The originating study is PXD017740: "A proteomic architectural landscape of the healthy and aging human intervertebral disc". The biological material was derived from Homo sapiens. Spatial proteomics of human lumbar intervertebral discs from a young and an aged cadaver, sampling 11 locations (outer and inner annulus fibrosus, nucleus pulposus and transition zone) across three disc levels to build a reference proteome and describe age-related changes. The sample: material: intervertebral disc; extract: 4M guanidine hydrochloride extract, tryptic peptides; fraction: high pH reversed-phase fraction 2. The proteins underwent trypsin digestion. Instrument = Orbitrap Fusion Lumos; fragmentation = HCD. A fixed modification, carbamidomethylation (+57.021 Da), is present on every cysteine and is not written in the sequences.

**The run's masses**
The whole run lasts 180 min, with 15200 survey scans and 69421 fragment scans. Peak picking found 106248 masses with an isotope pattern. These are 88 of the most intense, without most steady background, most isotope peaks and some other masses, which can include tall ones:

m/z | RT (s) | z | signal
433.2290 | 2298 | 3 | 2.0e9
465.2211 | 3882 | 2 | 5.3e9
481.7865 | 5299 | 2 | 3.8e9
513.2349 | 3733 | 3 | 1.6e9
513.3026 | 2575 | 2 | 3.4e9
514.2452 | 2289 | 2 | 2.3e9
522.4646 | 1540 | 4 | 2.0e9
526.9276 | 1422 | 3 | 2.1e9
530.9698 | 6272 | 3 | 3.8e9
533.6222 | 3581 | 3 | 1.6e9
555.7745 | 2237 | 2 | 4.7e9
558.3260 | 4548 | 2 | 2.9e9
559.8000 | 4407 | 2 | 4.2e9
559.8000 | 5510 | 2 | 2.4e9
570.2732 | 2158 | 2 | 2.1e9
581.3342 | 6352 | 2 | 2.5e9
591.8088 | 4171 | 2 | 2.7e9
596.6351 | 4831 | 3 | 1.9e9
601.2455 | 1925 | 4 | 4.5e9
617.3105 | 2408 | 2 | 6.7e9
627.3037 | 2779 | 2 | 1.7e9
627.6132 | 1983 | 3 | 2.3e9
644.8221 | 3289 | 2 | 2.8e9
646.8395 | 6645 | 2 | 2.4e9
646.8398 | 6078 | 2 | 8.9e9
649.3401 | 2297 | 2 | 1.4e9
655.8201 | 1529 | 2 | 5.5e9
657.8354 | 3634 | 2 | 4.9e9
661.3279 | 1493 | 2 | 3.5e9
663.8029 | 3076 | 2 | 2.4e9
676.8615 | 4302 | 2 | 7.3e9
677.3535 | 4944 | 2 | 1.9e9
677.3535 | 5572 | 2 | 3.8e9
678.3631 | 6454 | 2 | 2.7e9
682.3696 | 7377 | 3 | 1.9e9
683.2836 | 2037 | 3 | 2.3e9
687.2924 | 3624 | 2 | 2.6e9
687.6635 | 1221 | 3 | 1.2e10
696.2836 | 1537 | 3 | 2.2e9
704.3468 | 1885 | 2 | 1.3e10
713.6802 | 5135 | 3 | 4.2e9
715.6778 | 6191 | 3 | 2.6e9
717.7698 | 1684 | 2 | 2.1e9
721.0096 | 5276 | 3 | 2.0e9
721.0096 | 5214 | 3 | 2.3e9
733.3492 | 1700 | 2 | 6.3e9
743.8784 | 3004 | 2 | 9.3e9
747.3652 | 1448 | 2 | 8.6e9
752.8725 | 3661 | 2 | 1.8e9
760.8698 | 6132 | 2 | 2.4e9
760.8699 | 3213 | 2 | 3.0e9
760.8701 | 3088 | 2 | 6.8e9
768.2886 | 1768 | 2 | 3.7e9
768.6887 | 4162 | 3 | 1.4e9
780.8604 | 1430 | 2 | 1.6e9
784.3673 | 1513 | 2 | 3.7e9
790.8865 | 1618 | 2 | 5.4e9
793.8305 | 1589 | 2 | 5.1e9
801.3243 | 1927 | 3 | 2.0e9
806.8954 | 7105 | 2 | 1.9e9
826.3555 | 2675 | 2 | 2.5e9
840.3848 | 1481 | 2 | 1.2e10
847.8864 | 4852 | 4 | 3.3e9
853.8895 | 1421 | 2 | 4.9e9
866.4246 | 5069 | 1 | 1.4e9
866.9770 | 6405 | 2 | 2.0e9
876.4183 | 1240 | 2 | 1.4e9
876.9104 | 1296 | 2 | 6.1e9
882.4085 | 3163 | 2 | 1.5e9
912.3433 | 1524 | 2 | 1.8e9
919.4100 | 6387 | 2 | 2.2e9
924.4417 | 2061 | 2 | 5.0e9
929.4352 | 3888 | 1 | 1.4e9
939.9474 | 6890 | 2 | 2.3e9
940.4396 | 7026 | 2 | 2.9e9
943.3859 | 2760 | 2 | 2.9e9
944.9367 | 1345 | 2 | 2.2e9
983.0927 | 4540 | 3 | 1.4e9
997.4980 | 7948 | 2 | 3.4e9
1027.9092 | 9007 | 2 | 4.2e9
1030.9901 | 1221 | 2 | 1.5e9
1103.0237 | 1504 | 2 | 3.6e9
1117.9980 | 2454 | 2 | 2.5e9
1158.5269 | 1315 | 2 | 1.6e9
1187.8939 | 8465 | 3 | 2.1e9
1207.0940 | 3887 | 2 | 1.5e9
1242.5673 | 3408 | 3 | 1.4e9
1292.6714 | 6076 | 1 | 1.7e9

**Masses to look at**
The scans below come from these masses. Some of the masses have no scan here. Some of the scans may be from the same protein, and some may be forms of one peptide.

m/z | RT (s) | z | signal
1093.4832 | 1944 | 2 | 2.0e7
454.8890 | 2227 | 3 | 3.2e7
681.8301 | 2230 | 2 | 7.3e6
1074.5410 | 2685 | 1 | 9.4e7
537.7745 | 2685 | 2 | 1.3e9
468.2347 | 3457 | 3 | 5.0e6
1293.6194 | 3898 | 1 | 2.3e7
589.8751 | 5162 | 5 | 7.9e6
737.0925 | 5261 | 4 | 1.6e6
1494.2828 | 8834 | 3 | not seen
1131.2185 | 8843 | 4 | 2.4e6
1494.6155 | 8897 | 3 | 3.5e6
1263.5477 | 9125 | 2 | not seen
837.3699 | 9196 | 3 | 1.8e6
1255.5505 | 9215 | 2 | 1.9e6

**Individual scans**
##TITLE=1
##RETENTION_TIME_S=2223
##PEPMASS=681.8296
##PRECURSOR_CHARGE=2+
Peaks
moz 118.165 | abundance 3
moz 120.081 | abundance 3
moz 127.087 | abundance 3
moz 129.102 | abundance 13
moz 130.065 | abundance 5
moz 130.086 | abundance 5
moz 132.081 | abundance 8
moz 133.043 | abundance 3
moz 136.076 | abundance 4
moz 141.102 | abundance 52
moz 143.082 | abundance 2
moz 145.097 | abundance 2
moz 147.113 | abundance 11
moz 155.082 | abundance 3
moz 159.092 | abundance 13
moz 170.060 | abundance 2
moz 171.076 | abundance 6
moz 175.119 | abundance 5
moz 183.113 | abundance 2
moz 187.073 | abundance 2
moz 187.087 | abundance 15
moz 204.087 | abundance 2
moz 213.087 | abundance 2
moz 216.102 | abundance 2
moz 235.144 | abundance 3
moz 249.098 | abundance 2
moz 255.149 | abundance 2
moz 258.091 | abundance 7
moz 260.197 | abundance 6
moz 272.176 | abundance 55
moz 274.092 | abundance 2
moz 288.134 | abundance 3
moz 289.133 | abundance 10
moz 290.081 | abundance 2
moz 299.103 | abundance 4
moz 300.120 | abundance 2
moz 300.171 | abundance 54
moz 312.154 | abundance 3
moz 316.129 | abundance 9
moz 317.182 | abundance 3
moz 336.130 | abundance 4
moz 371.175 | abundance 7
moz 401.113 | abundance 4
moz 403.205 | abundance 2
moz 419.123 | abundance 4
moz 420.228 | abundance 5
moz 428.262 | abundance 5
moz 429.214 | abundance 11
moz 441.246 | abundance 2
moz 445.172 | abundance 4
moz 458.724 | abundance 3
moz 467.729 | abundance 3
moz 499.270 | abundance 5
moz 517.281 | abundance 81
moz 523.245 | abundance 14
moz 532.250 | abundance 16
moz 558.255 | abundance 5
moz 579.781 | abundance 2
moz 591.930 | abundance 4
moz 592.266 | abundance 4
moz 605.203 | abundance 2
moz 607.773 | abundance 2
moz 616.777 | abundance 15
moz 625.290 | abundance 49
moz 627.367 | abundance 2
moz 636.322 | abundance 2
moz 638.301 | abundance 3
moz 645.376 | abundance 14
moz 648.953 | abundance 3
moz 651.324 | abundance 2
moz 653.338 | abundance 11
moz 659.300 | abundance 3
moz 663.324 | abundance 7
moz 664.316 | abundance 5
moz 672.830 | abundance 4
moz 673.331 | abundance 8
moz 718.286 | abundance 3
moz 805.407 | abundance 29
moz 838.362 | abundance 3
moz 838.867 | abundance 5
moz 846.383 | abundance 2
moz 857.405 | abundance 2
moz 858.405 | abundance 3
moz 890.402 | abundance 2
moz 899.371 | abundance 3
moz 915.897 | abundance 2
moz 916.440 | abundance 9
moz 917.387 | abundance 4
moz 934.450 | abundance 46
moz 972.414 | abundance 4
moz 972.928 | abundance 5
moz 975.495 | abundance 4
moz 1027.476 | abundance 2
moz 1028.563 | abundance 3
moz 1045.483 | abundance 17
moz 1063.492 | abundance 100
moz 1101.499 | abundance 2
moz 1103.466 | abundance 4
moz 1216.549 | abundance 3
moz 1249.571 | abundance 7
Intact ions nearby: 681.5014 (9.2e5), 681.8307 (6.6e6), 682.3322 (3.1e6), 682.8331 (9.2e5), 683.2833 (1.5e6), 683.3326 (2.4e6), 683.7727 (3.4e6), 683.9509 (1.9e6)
Annotated peaks: y1 +K = 147.113 | y2 +L = 260.197 | y3 +C = 420.228 | y4 +P = 517.281 | y5 +K = 645.376 | y6 +C = 805.407 | y6(2+) = 403.205 | y7 +E = 934.450 | y7(2+) = 467.729 | y8 +E = 1063.492 | y8(2+) = 532.250 | y9 +W = 1249.571 | y9(2+) = 625.290 | b2 +LW = 300.171 | b3 +E = 429.214 | b4 +E = 558.255 | b5 +C = 718.286 | b6 +K = 846.383 | b8 +PC = 1103.466 | b9 +L = 1216.549 | y1-H2O = 129.102 | y1-NH3 = 130.086 | y4-H2O = 499.270 | y7-H2O = 916.440 | y7-H2O(2+) = 458.724 | y8-H2O = 1045.483 | y8-H2O(2+) = 523.245 | y9-NH3(2+) = 616.777 | a2 = 272.176 | precursor-H2O(2+) = 672.830 | int PC = 258.091 | int WE-CO = 288.134 | int CK = 289.133 | int EC = 290.081 | int WE = 316.129 | int PCL = 371.175 | int EEC-H2O = 401.113 | int EEC = 419.123 | int WEE = 445.172 | int WEEC = 605.203 | Imm-C(cam) = 133.043 | Imm-W = 159.092
Hits:
1. LWEECKPCLK - secure

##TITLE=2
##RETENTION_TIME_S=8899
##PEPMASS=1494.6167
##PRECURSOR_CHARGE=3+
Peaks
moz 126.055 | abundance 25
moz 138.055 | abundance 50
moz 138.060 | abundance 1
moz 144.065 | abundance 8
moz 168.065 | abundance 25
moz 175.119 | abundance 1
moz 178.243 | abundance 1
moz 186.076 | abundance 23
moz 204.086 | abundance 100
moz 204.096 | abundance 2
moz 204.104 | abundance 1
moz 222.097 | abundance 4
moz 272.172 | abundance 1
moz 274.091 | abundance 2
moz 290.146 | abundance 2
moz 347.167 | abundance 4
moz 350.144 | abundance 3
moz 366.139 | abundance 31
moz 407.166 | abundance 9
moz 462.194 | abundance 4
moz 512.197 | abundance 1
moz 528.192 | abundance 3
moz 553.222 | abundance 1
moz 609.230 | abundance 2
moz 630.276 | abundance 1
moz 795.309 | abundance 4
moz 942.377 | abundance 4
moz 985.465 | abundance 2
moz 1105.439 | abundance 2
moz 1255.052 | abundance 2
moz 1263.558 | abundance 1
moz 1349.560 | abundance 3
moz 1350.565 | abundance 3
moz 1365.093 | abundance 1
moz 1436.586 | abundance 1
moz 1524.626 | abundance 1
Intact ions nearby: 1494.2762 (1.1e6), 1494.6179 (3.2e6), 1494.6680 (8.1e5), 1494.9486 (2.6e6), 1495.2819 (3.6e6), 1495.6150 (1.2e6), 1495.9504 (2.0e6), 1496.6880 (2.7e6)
Annotated peaks: no assignments
Hits: not identified

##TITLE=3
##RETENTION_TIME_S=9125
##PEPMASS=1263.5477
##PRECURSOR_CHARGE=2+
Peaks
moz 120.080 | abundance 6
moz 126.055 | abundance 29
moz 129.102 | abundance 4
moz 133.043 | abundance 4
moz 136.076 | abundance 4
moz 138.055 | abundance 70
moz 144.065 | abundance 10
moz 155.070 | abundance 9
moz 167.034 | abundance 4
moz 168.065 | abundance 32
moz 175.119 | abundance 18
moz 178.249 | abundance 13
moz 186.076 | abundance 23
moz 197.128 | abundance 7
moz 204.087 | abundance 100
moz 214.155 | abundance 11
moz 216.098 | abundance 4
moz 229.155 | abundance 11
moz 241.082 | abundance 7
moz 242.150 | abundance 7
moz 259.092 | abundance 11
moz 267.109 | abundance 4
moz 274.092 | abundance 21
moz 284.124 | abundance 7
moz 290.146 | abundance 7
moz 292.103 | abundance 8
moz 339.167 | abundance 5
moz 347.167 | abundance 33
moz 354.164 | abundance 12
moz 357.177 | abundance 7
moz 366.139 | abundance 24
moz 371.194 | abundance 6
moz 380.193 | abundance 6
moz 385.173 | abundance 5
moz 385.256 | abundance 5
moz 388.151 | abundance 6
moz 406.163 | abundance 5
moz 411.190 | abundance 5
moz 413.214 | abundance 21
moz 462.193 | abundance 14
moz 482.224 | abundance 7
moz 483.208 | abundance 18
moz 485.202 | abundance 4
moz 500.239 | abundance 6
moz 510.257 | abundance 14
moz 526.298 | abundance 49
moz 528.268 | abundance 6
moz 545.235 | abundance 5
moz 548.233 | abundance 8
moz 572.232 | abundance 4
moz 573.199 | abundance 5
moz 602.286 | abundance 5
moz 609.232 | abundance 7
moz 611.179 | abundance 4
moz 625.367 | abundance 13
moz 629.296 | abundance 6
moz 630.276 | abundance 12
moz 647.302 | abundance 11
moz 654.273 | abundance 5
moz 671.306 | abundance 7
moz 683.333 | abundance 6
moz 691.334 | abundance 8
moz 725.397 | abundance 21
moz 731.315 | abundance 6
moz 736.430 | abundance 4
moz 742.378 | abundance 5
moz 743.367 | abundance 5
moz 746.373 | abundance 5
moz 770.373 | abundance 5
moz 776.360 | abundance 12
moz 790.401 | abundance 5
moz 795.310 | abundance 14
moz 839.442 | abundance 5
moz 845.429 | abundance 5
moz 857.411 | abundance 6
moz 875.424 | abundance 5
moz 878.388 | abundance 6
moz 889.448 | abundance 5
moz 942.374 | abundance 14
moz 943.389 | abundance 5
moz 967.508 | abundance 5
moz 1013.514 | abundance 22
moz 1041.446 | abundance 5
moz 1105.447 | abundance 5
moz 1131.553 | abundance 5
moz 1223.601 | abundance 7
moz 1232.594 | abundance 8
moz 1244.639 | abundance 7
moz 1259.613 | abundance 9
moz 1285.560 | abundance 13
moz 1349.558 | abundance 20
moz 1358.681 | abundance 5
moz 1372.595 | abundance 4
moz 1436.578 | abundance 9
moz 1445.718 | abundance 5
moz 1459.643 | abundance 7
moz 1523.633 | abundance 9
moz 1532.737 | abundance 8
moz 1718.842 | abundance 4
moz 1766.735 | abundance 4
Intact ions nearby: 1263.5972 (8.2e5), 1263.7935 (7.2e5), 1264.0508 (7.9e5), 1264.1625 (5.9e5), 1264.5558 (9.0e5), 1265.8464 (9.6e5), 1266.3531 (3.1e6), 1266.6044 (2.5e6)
Annotated peaks: y1 +R = 175.119 | y2 +D = 290.146 | y3 +G = 347.167 | y4 +N(+0.98) = 462.193 | y5 +M(+15.99) = 609.232 | y6 +W = 795.310 | y7 +F = 942.374 | y8 +Y = 1105.447 | y10 +PF = 1349.558 | y11 +S = 1436.578 | y12 +S = 1523.633 | y14 +N(+0.98)Q = 1766.735 | b2 +QL = 242.150 | b3 +E = 371.194 | b4 +E = 500.239 | b5 +F = 647.302 | b7 +LN(+0.98) = 875.424 | y5-CH4SO = 545.235 | y6-CH4SO = 731.315 | y8-CH4SO = 1041.446 | y10-CH4SO = 1285.560 | y11-CH4SO = 1372.595 | b3-NH3 = 354.164 | b4-H2O = 482.224 | b4-NH3 = 483.208 | b5-H2O = 629.296 | b5-NH3 = 630.276 | b6-H2O = 742.378 | b6-NH3 = 743.367 | b7-H2O = 857.411 | a2 = 214.155 | int LN(+0.98)Q = 357.177 | int EEF-H2O = 388.151 | int EEF = 406.163 | Imm-F = 120.080 | Imm-Y = 136.076
Hits:
1. QLEEFLN(+0.98)QSSPFYFWM(+15.99)N(+0.98)GDR - probable
2. QLEEFLNQ(+0.98)SSPFYFWM(+15.99)N(+0.98)GDR - outside chance
Same sequence; the site is what is uncertain.

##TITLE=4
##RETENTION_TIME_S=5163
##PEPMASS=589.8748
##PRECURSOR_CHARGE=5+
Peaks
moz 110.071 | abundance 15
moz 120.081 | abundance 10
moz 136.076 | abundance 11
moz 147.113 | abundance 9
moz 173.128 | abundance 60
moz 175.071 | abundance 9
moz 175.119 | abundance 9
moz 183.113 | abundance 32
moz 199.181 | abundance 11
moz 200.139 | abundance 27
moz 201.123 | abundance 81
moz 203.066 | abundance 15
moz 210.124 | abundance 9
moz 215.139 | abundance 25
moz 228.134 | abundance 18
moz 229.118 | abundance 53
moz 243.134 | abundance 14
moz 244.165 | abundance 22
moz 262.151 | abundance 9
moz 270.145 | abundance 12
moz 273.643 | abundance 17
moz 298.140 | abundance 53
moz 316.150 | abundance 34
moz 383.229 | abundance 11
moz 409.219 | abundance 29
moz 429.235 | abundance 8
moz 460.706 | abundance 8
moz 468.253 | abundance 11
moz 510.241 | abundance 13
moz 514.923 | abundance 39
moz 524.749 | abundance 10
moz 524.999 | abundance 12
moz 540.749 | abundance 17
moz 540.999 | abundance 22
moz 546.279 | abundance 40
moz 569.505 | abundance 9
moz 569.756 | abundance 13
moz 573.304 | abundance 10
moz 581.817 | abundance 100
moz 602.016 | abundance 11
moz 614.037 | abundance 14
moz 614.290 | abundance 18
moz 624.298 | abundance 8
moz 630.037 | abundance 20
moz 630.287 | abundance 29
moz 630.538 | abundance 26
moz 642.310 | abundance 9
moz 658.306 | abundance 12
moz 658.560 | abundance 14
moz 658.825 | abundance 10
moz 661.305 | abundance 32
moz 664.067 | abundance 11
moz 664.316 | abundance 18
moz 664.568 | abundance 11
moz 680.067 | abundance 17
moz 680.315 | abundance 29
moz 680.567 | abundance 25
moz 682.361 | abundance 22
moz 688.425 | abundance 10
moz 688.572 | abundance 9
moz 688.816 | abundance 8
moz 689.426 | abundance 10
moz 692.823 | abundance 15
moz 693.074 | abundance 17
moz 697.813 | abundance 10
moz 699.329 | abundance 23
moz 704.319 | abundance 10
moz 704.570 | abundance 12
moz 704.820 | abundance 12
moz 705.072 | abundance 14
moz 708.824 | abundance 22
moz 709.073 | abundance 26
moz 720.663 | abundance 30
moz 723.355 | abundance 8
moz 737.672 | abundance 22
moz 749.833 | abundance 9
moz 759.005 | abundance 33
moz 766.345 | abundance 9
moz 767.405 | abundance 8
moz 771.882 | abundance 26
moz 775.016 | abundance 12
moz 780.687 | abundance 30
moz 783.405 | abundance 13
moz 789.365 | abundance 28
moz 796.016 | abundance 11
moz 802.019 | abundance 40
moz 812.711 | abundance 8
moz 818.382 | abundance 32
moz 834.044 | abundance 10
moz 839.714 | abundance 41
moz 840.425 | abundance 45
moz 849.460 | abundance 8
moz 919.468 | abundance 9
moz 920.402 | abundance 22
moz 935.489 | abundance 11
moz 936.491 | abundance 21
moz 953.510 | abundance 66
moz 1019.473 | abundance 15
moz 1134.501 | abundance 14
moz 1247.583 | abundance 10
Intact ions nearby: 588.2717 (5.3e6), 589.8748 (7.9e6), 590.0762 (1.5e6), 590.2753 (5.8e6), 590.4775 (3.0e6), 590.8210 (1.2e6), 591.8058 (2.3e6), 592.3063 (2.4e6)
Annotated peaks: y1 +R = 175.119 | y2 +S = 262.151 | y3 +F = 409.219 | y4 +H = 546.279 | y4(2+) = 273.643 | y5 +D = 661.305 | y6 +Q = 789.365 | y7 +M = 920.402 | y7(2+) = 460.706 | y8 +V = 1019.473 | y8(2+) = 510.241 | y9 +D = 1134.501 | y10 +L = 1247.583 | y10(2+) = 624.298 | y11(2+) +M(+15.99) = 697.813 | y12(2+) +H = 766.345 | y15(3+) +QQT = 630.287 | y17(3+) +DR = 720.663 | y18(3+) +N(+0.98) = 759.005 | y19(3+) +E = 802.019 | y20(3+) +L = 839.714 | b2 +ID = 229.118 | b3 +S = 316.150 | b4 +L = 429.235 | b3-H2O = 298.140 | b12-NH3(2+) = 699.329 | a2 = 201.123 | Imm-H = 110.071 | Imm-F = 120.081
Hits:
1. IDSLLEN(+0.98)DRQQTHM(+15.99)LDVMQDHFSR - uncertain
2. IDSLLENDRQQ(+0.98)THM(+15.99)LDVMQDHFSR - outside chance
3. IDSLLENDRQ(+0.98)QTHM(+15.99)LDVMQDHFSR - outside chance
4. IDSLLENDR(+0.98)QQTHM(+15.99)LDVMQDHFSR - outside chance
Same sequence; the site is what is uncertain.

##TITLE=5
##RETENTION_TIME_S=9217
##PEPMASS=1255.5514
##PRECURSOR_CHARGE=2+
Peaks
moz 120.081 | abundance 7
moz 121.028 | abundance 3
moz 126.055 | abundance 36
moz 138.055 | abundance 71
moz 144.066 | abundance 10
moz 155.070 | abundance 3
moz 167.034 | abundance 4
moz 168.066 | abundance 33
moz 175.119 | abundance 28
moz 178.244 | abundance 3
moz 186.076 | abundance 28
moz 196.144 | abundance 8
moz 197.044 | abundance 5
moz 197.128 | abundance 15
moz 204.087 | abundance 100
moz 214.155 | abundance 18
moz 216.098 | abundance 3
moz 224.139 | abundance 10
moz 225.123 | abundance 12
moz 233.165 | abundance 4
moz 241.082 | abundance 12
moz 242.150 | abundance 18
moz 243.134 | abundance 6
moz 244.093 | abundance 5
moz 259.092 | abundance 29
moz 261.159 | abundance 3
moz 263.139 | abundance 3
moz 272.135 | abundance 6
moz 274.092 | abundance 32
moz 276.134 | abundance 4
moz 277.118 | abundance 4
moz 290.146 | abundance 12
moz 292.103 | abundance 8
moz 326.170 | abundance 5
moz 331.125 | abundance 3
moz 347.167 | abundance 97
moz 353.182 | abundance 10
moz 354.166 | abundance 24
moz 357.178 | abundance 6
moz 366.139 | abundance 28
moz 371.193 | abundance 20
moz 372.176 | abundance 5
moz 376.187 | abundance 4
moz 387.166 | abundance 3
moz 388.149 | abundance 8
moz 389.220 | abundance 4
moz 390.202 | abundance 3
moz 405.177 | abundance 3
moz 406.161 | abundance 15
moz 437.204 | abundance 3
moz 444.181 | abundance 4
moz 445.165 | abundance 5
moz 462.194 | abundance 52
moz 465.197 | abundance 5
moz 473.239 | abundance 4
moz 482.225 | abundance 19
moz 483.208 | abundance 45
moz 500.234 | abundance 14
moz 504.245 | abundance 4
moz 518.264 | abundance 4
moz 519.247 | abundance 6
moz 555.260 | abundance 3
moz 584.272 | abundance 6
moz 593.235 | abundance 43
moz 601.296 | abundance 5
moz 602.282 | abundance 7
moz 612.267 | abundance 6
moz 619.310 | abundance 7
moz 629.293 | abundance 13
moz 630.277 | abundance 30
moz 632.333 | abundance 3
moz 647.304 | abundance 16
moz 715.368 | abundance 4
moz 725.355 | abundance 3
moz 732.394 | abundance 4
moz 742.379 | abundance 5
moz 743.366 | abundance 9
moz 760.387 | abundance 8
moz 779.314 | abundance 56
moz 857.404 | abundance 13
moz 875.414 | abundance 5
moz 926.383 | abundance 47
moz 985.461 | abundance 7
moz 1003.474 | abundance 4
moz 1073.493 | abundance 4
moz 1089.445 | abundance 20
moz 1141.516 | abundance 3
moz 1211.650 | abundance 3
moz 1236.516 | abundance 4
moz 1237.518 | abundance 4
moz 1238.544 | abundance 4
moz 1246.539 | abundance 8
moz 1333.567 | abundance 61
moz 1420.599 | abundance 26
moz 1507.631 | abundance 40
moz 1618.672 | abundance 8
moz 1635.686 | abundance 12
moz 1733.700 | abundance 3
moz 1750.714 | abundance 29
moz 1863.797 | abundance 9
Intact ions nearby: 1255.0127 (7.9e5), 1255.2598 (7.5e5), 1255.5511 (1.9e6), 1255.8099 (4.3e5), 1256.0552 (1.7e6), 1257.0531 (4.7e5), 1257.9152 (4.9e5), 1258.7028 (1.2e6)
Compared with scan 3, the neutral mass is about 15.99 Da lighter. Shared peaks include that scan's b3, b4, b5, b7, y1, y2, y3 and y4. Moved by the same mass: that scan's y5 to 593.235, y6 to 779.314, y7 to 926.383, y8 to 1089.445, y10 to 1333.567.
Annotated peaks: y1 +R = 175.119 | y2 +D = 290.146 | y3 +G = 347.167 | y4 +N(+0.98) = 462.194 | y5 +M = 593.235 | y6 +W = 779.314 | y7 +F = 926.383 | y8 +Y = 1089.445 | y9 +F = 1236.516 | y10 +P = 1333.567 | y11 +S = 1420.599 | y12 +S = 1507.631 | y13 +Q = 1635.686 | y14 +N(+0.98) = 1750.714 | y15 +L = 1863.797 | b2 +QL = 242.150 | b3 +E = 371.193 | b4 +E = 500.234 | b5 +F = 647.304 | b6 +L = 760.387 | b7 +N(+0.98) = 875.414 | b8 +Q = 1003.474 | y2-H2O = 272.135 | y4-H2O = 444.181 | y4-NH3 = 445.165 | y13-NH3 = 1618.672 | y14-NH3 = 1733.700 | b2-H2O = 224.139 | b2-NH3 = 225.123 | b3-H2O = 353.182 | b3-NH3 = 354.166 | b4-H2O = 482.225 | b4-NH3 = 483.208 | b5-H2O = 629.293 | b5-NH3 = 630.277 | b6-H2O = 742.379 | b6-NH3 = 743.366 | b7-H2O = 857.404 | b8-H2O = 985.461 | a2 = 214.155 | a5 = 619.310 | a6 = 732.394 | precursor-H2O(2+) = 1246.539 | int QS = 216.098 | int FL-CO = 233.165 | int EE-H2O = 241.082 | int LE = 243.134 | int N(+0.98)Q = 244.093 | int EE = 259.092 | int FL = 261.159 | int EF = 277.118 | int N(+0.98)QS = 331.125 | int LN(+0.98)Q = 357.178 | int LEE = 372.176 | int FLN(+0.98) = 376.187 | int EEF-H2O = 388.149 | int EFL = 390.202 | int EEF = 406.161 | int FWM = 465.197 | int FLN(+0.98)Q = 504.245 | int LEEF = 519.247 | int PFYF = 555.260 | Imm-F = 120.081 | y9 iso1 = 1237.518
Hits:
1. QLEEFLN(+0.98)QSSPFYFWMN(+0.98)GDR - secure

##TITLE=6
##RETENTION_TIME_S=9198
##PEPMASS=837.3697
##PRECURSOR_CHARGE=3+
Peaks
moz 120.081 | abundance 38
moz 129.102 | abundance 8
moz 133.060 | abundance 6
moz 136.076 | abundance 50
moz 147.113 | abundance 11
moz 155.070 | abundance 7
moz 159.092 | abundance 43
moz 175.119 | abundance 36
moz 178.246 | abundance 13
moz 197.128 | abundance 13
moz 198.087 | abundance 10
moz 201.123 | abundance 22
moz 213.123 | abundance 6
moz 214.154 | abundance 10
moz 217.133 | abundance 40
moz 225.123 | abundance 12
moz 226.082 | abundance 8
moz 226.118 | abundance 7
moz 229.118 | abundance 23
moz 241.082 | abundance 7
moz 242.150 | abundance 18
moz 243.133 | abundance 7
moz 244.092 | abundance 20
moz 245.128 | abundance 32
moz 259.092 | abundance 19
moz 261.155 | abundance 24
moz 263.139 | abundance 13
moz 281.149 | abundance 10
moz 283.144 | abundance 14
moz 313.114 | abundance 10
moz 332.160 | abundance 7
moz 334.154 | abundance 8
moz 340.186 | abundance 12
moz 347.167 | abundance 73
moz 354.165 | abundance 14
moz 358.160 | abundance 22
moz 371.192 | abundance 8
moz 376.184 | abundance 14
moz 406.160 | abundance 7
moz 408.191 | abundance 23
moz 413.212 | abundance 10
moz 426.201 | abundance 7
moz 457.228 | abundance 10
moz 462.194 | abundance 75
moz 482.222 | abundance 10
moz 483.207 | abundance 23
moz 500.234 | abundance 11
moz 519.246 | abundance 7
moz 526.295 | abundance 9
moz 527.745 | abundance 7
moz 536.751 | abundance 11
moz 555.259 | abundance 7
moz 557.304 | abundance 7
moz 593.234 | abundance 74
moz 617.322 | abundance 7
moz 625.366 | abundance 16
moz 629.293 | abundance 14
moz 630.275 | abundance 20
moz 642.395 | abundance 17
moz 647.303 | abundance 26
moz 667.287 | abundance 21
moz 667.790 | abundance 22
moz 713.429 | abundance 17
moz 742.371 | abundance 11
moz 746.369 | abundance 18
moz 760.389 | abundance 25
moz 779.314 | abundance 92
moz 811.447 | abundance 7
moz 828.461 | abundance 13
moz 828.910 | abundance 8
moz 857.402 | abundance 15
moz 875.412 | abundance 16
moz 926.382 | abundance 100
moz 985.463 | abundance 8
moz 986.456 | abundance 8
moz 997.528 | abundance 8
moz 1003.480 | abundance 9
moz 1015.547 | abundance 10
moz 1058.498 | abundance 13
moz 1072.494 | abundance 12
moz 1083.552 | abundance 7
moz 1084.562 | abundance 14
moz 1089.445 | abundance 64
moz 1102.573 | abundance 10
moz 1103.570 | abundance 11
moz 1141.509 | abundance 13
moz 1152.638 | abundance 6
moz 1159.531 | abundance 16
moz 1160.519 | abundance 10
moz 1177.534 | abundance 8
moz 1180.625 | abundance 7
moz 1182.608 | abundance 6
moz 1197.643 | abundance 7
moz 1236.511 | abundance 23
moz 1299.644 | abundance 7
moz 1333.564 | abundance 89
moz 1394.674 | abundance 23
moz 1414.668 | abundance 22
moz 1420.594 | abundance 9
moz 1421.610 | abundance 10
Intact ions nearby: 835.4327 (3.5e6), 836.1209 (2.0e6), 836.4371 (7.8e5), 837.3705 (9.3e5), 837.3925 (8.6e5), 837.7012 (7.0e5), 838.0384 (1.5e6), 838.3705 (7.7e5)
The same neutral mass as scan 5, at another charge and at about the same time. The peaks in common include scan 5's y4, y5, y6, y7, y8, y9, y10 and y11.
Annotated peaks: y1 +R = 175.119 | y3 +GD = 347.167 | y4 +N(+0.98) = 462.194 | y5 +M = 593.234 | y6 +W = 779.314 | y7 +F = 926.382 | y8 +Y = 1089.445 | y9 +F = 1236.511 | y10 +P = 1333.564 | y10(2+) = 667.287 | y11 +S = 1420.594 | b2 +QL = 242.150 | b3 +E = 371.192 | b4 +E = 500.234 | b5 +F = 647.303 | b6 +L = 760.389 | b7 +N(+0.98) = 875.412 | b8 +Q = 1003.480 | b10 +SS = 1177.534 | b2-NH3 = 225.123 | b3-NH3 = 354.165 | b4-H2O = 482.222 | b4-NH3 = 483.207 | b5-H2O = 629.293 | b5-NH3 = 630.275 | b6-H2O = 742.371 | b7-H2O = 857.402 | b8-H2O = 985.463 | b9-H2O = 1072.494 | b10-H2O = 1159.531 | b10-NH3 = 1160.519 | a2 = 214.154 | int LN(+0.98)-CO = 201.123 | int PF-CO = 217.133 | int LN(+0.98) = 229.118 | int EE-H2O = 241.082 | int LE = 243.133 | int N(+0.98)Q = 244.092 | int PF = 245.128 | int EE = 259.092 | int SPF = 332.160 | int FW = 334.154 | int FLN(+0.98) = 376.184 | int EEF = 406.160 | int PFY = 408.191 | int LEEF = 519.246 | int PFYF = 555.259 | Imm-F = 120.081 | Imm-Y = 136.076 | Imm-W = 159.092 | y10(2+) iso1 = 667.790
Hits:
1. QLEEFLN(+0.98)QSSPFYFWMN(+0.98)GDR - probable

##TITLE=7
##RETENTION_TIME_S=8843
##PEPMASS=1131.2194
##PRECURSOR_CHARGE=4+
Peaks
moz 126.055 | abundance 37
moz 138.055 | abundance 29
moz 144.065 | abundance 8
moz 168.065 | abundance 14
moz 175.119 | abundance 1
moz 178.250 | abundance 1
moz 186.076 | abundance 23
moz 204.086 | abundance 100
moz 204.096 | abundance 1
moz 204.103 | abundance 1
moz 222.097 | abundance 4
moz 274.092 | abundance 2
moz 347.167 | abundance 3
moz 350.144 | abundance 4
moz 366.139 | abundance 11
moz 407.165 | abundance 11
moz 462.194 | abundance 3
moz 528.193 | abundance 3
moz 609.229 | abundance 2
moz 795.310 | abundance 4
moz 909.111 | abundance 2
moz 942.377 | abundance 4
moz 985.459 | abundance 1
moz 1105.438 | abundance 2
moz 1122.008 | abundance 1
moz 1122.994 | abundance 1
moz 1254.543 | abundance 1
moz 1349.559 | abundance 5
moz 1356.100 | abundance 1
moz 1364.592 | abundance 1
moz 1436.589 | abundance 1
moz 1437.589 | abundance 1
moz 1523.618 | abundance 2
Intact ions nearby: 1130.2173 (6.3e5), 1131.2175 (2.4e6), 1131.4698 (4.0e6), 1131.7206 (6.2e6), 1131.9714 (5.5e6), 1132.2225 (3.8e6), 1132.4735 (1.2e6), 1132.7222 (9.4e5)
Annotated peaks: no assignments
Hits: unknown

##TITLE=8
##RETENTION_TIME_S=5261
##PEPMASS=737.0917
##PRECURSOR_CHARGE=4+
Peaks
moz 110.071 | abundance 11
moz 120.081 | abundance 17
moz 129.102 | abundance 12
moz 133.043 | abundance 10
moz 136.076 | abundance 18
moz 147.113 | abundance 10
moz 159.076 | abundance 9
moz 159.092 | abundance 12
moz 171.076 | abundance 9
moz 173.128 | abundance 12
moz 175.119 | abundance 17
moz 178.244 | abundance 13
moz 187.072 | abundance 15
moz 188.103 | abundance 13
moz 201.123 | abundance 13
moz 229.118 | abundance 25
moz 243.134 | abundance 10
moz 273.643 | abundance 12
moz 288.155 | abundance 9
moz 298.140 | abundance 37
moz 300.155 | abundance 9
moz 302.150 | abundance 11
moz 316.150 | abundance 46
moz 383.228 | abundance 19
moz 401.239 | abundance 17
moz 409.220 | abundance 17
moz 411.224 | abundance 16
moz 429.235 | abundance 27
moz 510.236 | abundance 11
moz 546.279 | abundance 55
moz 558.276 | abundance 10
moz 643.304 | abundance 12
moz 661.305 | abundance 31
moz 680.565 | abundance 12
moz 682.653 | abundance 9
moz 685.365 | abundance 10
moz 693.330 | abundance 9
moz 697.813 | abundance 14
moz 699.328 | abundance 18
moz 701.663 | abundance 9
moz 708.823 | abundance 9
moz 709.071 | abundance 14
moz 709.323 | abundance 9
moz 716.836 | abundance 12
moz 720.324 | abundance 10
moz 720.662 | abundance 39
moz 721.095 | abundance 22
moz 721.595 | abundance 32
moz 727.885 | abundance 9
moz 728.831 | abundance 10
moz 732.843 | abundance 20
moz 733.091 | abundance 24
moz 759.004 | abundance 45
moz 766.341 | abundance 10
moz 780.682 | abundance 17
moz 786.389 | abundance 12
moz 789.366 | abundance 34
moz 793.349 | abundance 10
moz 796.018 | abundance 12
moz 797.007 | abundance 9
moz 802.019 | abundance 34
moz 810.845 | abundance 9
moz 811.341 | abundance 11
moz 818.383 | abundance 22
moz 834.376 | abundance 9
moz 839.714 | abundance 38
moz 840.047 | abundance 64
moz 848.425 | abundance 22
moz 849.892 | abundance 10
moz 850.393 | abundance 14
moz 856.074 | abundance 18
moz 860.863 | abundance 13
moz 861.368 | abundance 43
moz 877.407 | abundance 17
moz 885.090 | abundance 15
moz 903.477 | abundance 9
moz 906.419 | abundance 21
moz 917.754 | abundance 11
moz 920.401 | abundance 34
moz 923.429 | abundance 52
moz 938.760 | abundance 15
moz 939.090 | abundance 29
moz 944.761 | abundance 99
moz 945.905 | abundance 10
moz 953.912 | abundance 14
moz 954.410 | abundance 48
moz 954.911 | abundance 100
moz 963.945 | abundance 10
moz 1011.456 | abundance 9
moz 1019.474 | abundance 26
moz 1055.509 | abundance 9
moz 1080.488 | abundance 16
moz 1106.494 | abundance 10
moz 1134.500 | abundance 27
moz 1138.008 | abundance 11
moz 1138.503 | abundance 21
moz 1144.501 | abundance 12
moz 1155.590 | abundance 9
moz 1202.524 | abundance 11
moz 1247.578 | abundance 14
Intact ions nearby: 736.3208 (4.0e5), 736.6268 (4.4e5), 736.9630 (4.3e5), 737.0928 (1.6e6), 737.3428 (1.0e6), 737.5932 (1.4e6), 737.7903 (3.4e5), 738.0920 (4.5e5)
Annotated peaks: y1 +R = 175.119 | y3 +FS = 409.220 | y4 +H = 546.279 | y4(2+) = 273.643 | y5 +D = 661.305 | y6 +Q = 789.366 | y7 +M = 920.401 | y8 +V = 1019.474 | y8(2+) = 510.236 | y9 +D = 1134.500 | y10 +L = 1247.578 | y11(2+) +M(+15.99) = 697.813 | y12(2+) +H = 766.341 | y17(2+) = 1080.488 | y17(3+) = 720.662 | y18(2+) +N(+0.98) = 1138.008 | y18(3+) = 759.004 | y19(2+) +E = 1202.524 | y19(3+) = 802.019 | y20(3+) +L = 839.714 | y21(3+) +L = 877.407 | y23(3+) +DS = 944.761 | y23(4+) = 708.823 | b2 +ID = 229.118 | b3 +S = 316.150 | b4 +L = 429.235 | b7 +LEN(+0.98) = 786.389 | b14(2+) = 849.892 | b16(2+) +LD = 963.945 | b3-H2O = 298.140 | b4-H2O = 411.224 | b12-NH3(2+) = 699.328 | a2 = 201.123 | a3 = 288.155 | a4 = 401.239 | precursor-CH4SO(4+) = 721.095 | precursor-NH3(4+) = 732.843 | int LE = 243.134 | Imm-H = 110.071 | Imm-F = 120.081 | y23(4+) iso1 = 709.071 | y23(4+) iso2 = 709.323 | precursor-NH3(4+) iso1 = 733.091 | y20(3+) iso1 = 840.047 | b14(2+) iso1 = 850.393 | y18(2+) iso1 = 1138.503
Hits:
1. IDSLLEN(+0.98)DRQQTHM(+15.99)LDVMQDHFSR - probable

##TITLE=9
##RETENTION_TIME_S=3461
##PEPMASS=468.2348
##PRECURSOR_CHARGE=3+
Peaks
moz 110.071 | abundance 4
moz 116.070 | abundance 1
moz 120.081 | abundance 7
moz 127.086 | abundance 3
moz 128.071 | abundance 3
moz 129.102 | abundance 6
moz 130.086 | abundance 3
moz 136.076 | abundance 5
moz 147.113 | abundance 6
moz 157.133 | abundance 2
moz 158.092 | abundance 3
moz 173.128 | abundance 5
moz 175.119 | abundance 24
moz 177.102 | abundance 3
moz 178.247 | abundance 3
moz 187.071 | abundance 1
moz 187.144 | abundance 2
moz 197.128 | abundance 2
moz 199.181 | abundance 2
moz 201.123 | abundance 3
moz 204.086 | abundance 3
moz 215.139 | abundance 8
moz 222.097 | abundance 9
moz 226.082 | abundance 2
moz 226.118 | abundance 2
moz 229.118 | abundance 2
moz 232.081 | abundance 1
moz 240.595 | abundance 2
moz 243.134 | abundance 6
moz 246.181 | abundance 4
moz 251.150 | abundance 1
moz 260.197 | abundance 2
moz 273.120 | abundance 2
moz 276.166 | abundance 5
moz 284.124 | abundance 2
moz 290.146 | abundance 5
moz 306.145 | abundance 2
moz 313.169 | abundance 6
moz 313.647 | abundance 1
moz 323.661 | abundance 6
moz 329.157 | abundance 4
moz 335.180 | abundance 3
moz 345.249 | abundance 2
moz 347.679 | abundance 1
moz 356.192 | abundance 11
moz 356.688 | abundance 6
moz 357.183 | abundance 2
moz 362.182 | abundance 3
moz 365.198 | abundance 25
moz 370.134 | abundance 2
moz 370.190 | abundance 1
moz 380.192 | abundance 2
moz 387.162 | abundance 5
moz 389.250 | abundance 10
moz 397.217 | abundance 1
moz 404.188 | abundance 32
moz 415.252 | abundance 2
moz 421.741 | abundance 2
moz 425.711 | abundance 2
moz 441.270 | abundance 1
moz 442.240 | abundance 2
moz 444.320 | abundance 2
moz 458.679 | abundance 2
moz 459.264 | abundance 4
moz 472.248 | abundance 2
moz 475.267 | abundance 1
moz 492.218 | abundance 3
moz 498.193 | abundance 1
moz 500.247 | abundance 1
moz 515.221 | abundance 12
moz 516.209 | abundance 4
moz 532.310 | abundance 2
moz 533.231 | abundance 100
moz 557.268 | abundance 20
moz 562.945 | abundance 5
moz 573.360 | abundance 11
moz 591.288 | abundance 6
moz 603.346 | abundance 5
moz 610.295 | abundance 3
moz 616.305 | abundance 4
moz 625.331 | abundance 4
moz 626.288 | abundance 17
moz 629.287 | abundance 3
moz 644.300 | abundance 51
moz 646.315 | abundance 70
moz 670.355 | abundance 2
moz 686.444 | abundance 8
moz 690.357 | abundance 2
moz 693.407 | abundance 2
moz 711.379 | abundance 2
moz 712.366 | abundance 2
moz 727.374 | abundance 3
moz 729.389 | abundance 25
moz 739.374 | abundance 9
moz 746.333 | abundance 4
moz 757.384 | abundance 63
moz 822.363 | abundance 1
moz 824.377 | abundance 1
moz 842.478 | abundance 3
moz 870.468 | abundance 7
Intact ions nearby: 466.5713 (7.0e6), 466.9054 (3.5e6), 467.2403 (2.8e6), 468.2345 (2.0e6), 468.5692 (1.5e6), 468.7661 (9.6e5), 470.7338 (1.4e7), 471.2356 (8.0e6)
Annotated peaks: y1 +R = 175.119 | y2 +D = 290.146 | y3 +N = 404.188 | y4 +E = 533.231 | y5 +L = 646.315 | y5(2+) = 323.661 | b3 +GDR = 329.157 | b4 +I = 442.240 | b5 +D = 557.268 | b6 +S = 644.300 | b7 +L = 757.384 | b8 +L = 870.468 | y1-NH3 = 158.092 | y2-NH3 = 273.120 | y3-NH3 = 387.162 | y4-H2O = 515.221 | y4-NH3 = 516.209 | y5-NH3 = 629.287 | b6-H2O = 626.288 | b6-H2O(2+) = 313.647 | b7-H2O = 739.374 | b7-H2O(2+) = 370.190 | a6 = 616.305 | a7 = 729.389 | a8 = 842.478 | int SL-CO = 173.128 | int SL = 201.123 | int LE-CO = 215.139 | int ID = 229.118 | int LE = 243.134 | int RIDS = 472.248 | int DRID = 500.247
Hits:
1. GDRIDSLLENDR - secure

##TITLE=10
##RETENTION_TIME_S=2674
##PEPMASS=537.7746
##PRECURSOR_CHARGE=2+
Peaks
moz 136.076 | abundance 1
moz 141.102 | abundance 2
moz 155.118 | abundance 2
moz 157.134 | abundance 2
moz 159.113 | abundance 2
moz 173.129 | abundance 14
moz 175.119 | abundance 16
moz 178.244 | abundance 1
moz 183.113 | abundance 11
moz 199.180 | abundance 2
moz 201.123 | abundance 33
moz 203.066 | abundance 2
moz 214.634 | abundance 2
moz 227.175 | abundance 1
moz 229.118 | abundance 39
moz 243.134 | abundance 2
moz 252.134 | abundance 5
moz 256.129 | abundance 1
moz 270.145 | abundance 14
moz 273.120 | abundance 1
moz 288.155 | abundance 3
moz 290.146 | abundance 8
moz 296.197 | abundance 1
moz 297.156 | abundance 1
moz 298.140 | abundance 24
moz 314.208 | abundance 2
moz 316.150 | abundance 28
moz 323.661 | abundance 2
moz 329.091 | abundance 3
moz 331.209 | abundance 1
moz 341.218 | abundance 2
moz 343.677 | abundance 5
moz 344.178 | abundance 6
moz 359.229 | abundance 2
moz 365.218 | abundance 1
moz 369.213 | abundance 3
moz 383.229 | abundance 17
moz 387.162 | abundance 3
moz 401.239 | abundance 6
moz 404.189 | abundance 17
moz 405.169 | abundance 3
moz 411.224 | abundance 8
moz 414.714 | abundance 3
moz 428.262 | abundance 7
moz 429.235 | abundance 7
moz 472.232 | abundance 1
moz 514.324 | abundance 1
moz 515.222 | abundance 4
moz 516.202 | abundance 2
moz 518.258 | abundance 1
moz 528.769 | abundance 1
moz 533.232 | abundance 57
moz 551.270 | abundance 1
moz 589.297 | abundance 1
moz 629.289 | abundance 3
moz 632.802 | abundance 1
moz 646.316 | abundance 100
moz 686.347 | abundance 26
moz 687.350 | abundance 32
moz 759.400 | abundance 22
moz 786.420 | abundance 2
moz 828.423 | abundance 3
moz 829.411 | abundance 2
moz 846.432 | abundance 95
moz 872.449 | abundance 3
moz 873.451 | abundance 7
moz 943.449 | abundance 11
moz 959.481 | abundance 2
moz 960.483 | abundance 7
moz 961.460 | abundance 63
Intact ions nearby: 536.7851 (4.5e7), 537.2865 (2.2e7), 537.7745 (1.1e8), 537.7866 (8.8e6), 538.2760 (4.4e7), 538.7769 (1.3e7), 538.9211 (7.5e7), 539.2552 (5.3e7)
Relative to scan 9, the neutral mass is about 328.15 Da lighter. Shared peaks include that scan's y1, y2, y3, y4, y5 and y5(2+). Shifted by that mass: scan 9's b5 to 229.118 (b2 here), b6 to 316.150 (b3 here), b7 to 429.235 (b4 here).
Annotated peaks: y1 +R = 175.119 | y2 +D = 290.146 | y3 +N = 404.189 | y4 +E = 533.232 | y5 +L = 646.316 | y5(2+) = 323.661 | y6 +L = 759.400 | y7 +S = 846.432 | y8 +D = 961.460 | b2 +ID = 229.118 | b3 +S = 316.150 | b4 +L = 429.235 | y2-NH3 = 273.120 | y3-NH3 = 387.162 | y4-H2O = 515.222 | y4-NH3 = 516.202 | y5-NH3 = 629.289 | y7-H2O = 828.423 | y7-NH3 = 829.411 | y7-H2O(2+) = 414.714 | y8-H2O = 943.449 | y8-H2O(2+) = 472.232 | b3-H2O = 298.140 | b4-H2O = 411.224 | a2 = 201.123 | a3 = 288.155 | a4 = 401.239 | precursor-H2O(2+) = 528.769 | int LL-CO = 199.180 | int DS = 203.066 | int LL = 227.175 | int LE = 243.134 | int SLL-H2O = 296.197 | int SLL = 314.208
Hits:
1. IDSLLENDR - secure

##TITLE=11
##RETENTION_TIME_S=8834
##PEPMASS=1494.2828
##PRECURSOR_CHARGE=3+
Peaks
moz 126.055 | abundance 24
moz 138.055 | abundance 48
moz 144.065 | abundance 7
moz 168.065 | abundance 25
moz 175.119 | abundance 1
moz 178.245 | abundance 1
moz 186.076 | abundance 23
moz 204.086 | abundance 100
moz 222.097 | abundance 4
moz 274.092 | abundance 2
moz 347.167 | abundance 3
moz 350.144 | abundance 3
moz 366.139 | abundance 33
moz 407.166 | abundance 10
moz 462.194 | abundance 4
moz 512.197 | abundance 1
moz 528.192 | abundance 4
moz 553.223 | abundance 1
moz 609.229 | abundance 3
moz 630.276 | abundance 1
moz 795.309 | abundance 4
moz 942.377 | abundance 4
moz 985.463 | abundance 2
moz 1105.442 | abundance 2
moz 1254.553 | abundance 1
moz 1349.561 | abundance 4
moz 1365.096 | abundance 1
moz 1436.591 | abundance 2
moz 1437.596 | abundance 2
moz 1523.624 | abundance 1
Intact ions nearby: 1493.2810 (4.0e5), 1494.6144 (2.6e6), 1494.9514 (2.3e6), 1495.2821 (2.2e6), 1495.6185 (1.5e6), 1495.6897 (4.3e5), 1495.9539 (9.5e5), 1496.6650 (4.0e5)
Annotated peaks: no assignments
Hits: none found

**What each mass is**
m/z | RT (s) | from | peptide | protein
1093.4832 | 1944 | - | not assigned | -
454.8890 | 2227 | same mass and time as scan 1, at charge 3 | LWEECKPCLK | CLU
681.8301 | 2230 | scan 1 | LWEECKPCLK | CLU
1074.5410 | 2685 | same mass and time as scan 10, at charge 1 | IDSLLENDR | CLU
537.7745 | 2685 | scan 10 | IDSLLENDR | CLU
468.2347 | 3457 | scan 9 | GDRIDSLLENDR | CLU
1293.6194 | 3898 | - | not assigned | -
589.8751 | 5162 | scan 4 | IDSLLEN(+0.98)DRQQTHM(+15.99)LDVMQDHFSR (site uncertain) | CLU
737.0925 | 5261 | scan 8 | IDSLLEN(+0.98)DRQQTHM(+15.99)LDVMQDHFSR | CLU
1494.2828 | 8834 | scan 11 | not assigned | -
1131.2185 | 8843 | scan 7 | not assigned | -
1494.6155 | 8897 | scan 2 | not assigned | -
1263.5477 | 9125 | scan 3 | QLEEFLN(+0.98)QSSPFYFWM(+15.99)N(+0.98)GDR (site uncertain) | CLU
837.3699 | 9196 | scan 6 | QLEEFLN(+0.98)QSSPFYFWMN(+0.98)GDR | CLU
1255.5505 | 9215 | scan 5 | QLEEFLN(+0.98)QSSPFYFWMN(+0.98)GDR | CLU

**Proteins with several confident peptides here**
- Scans 1, 3, 4, 5, 6, 8, 9 and 10: 5 peptides of Clusterin (CLU, P10909). These scans cover residues 109-118 and 139-182 of its 449 residues.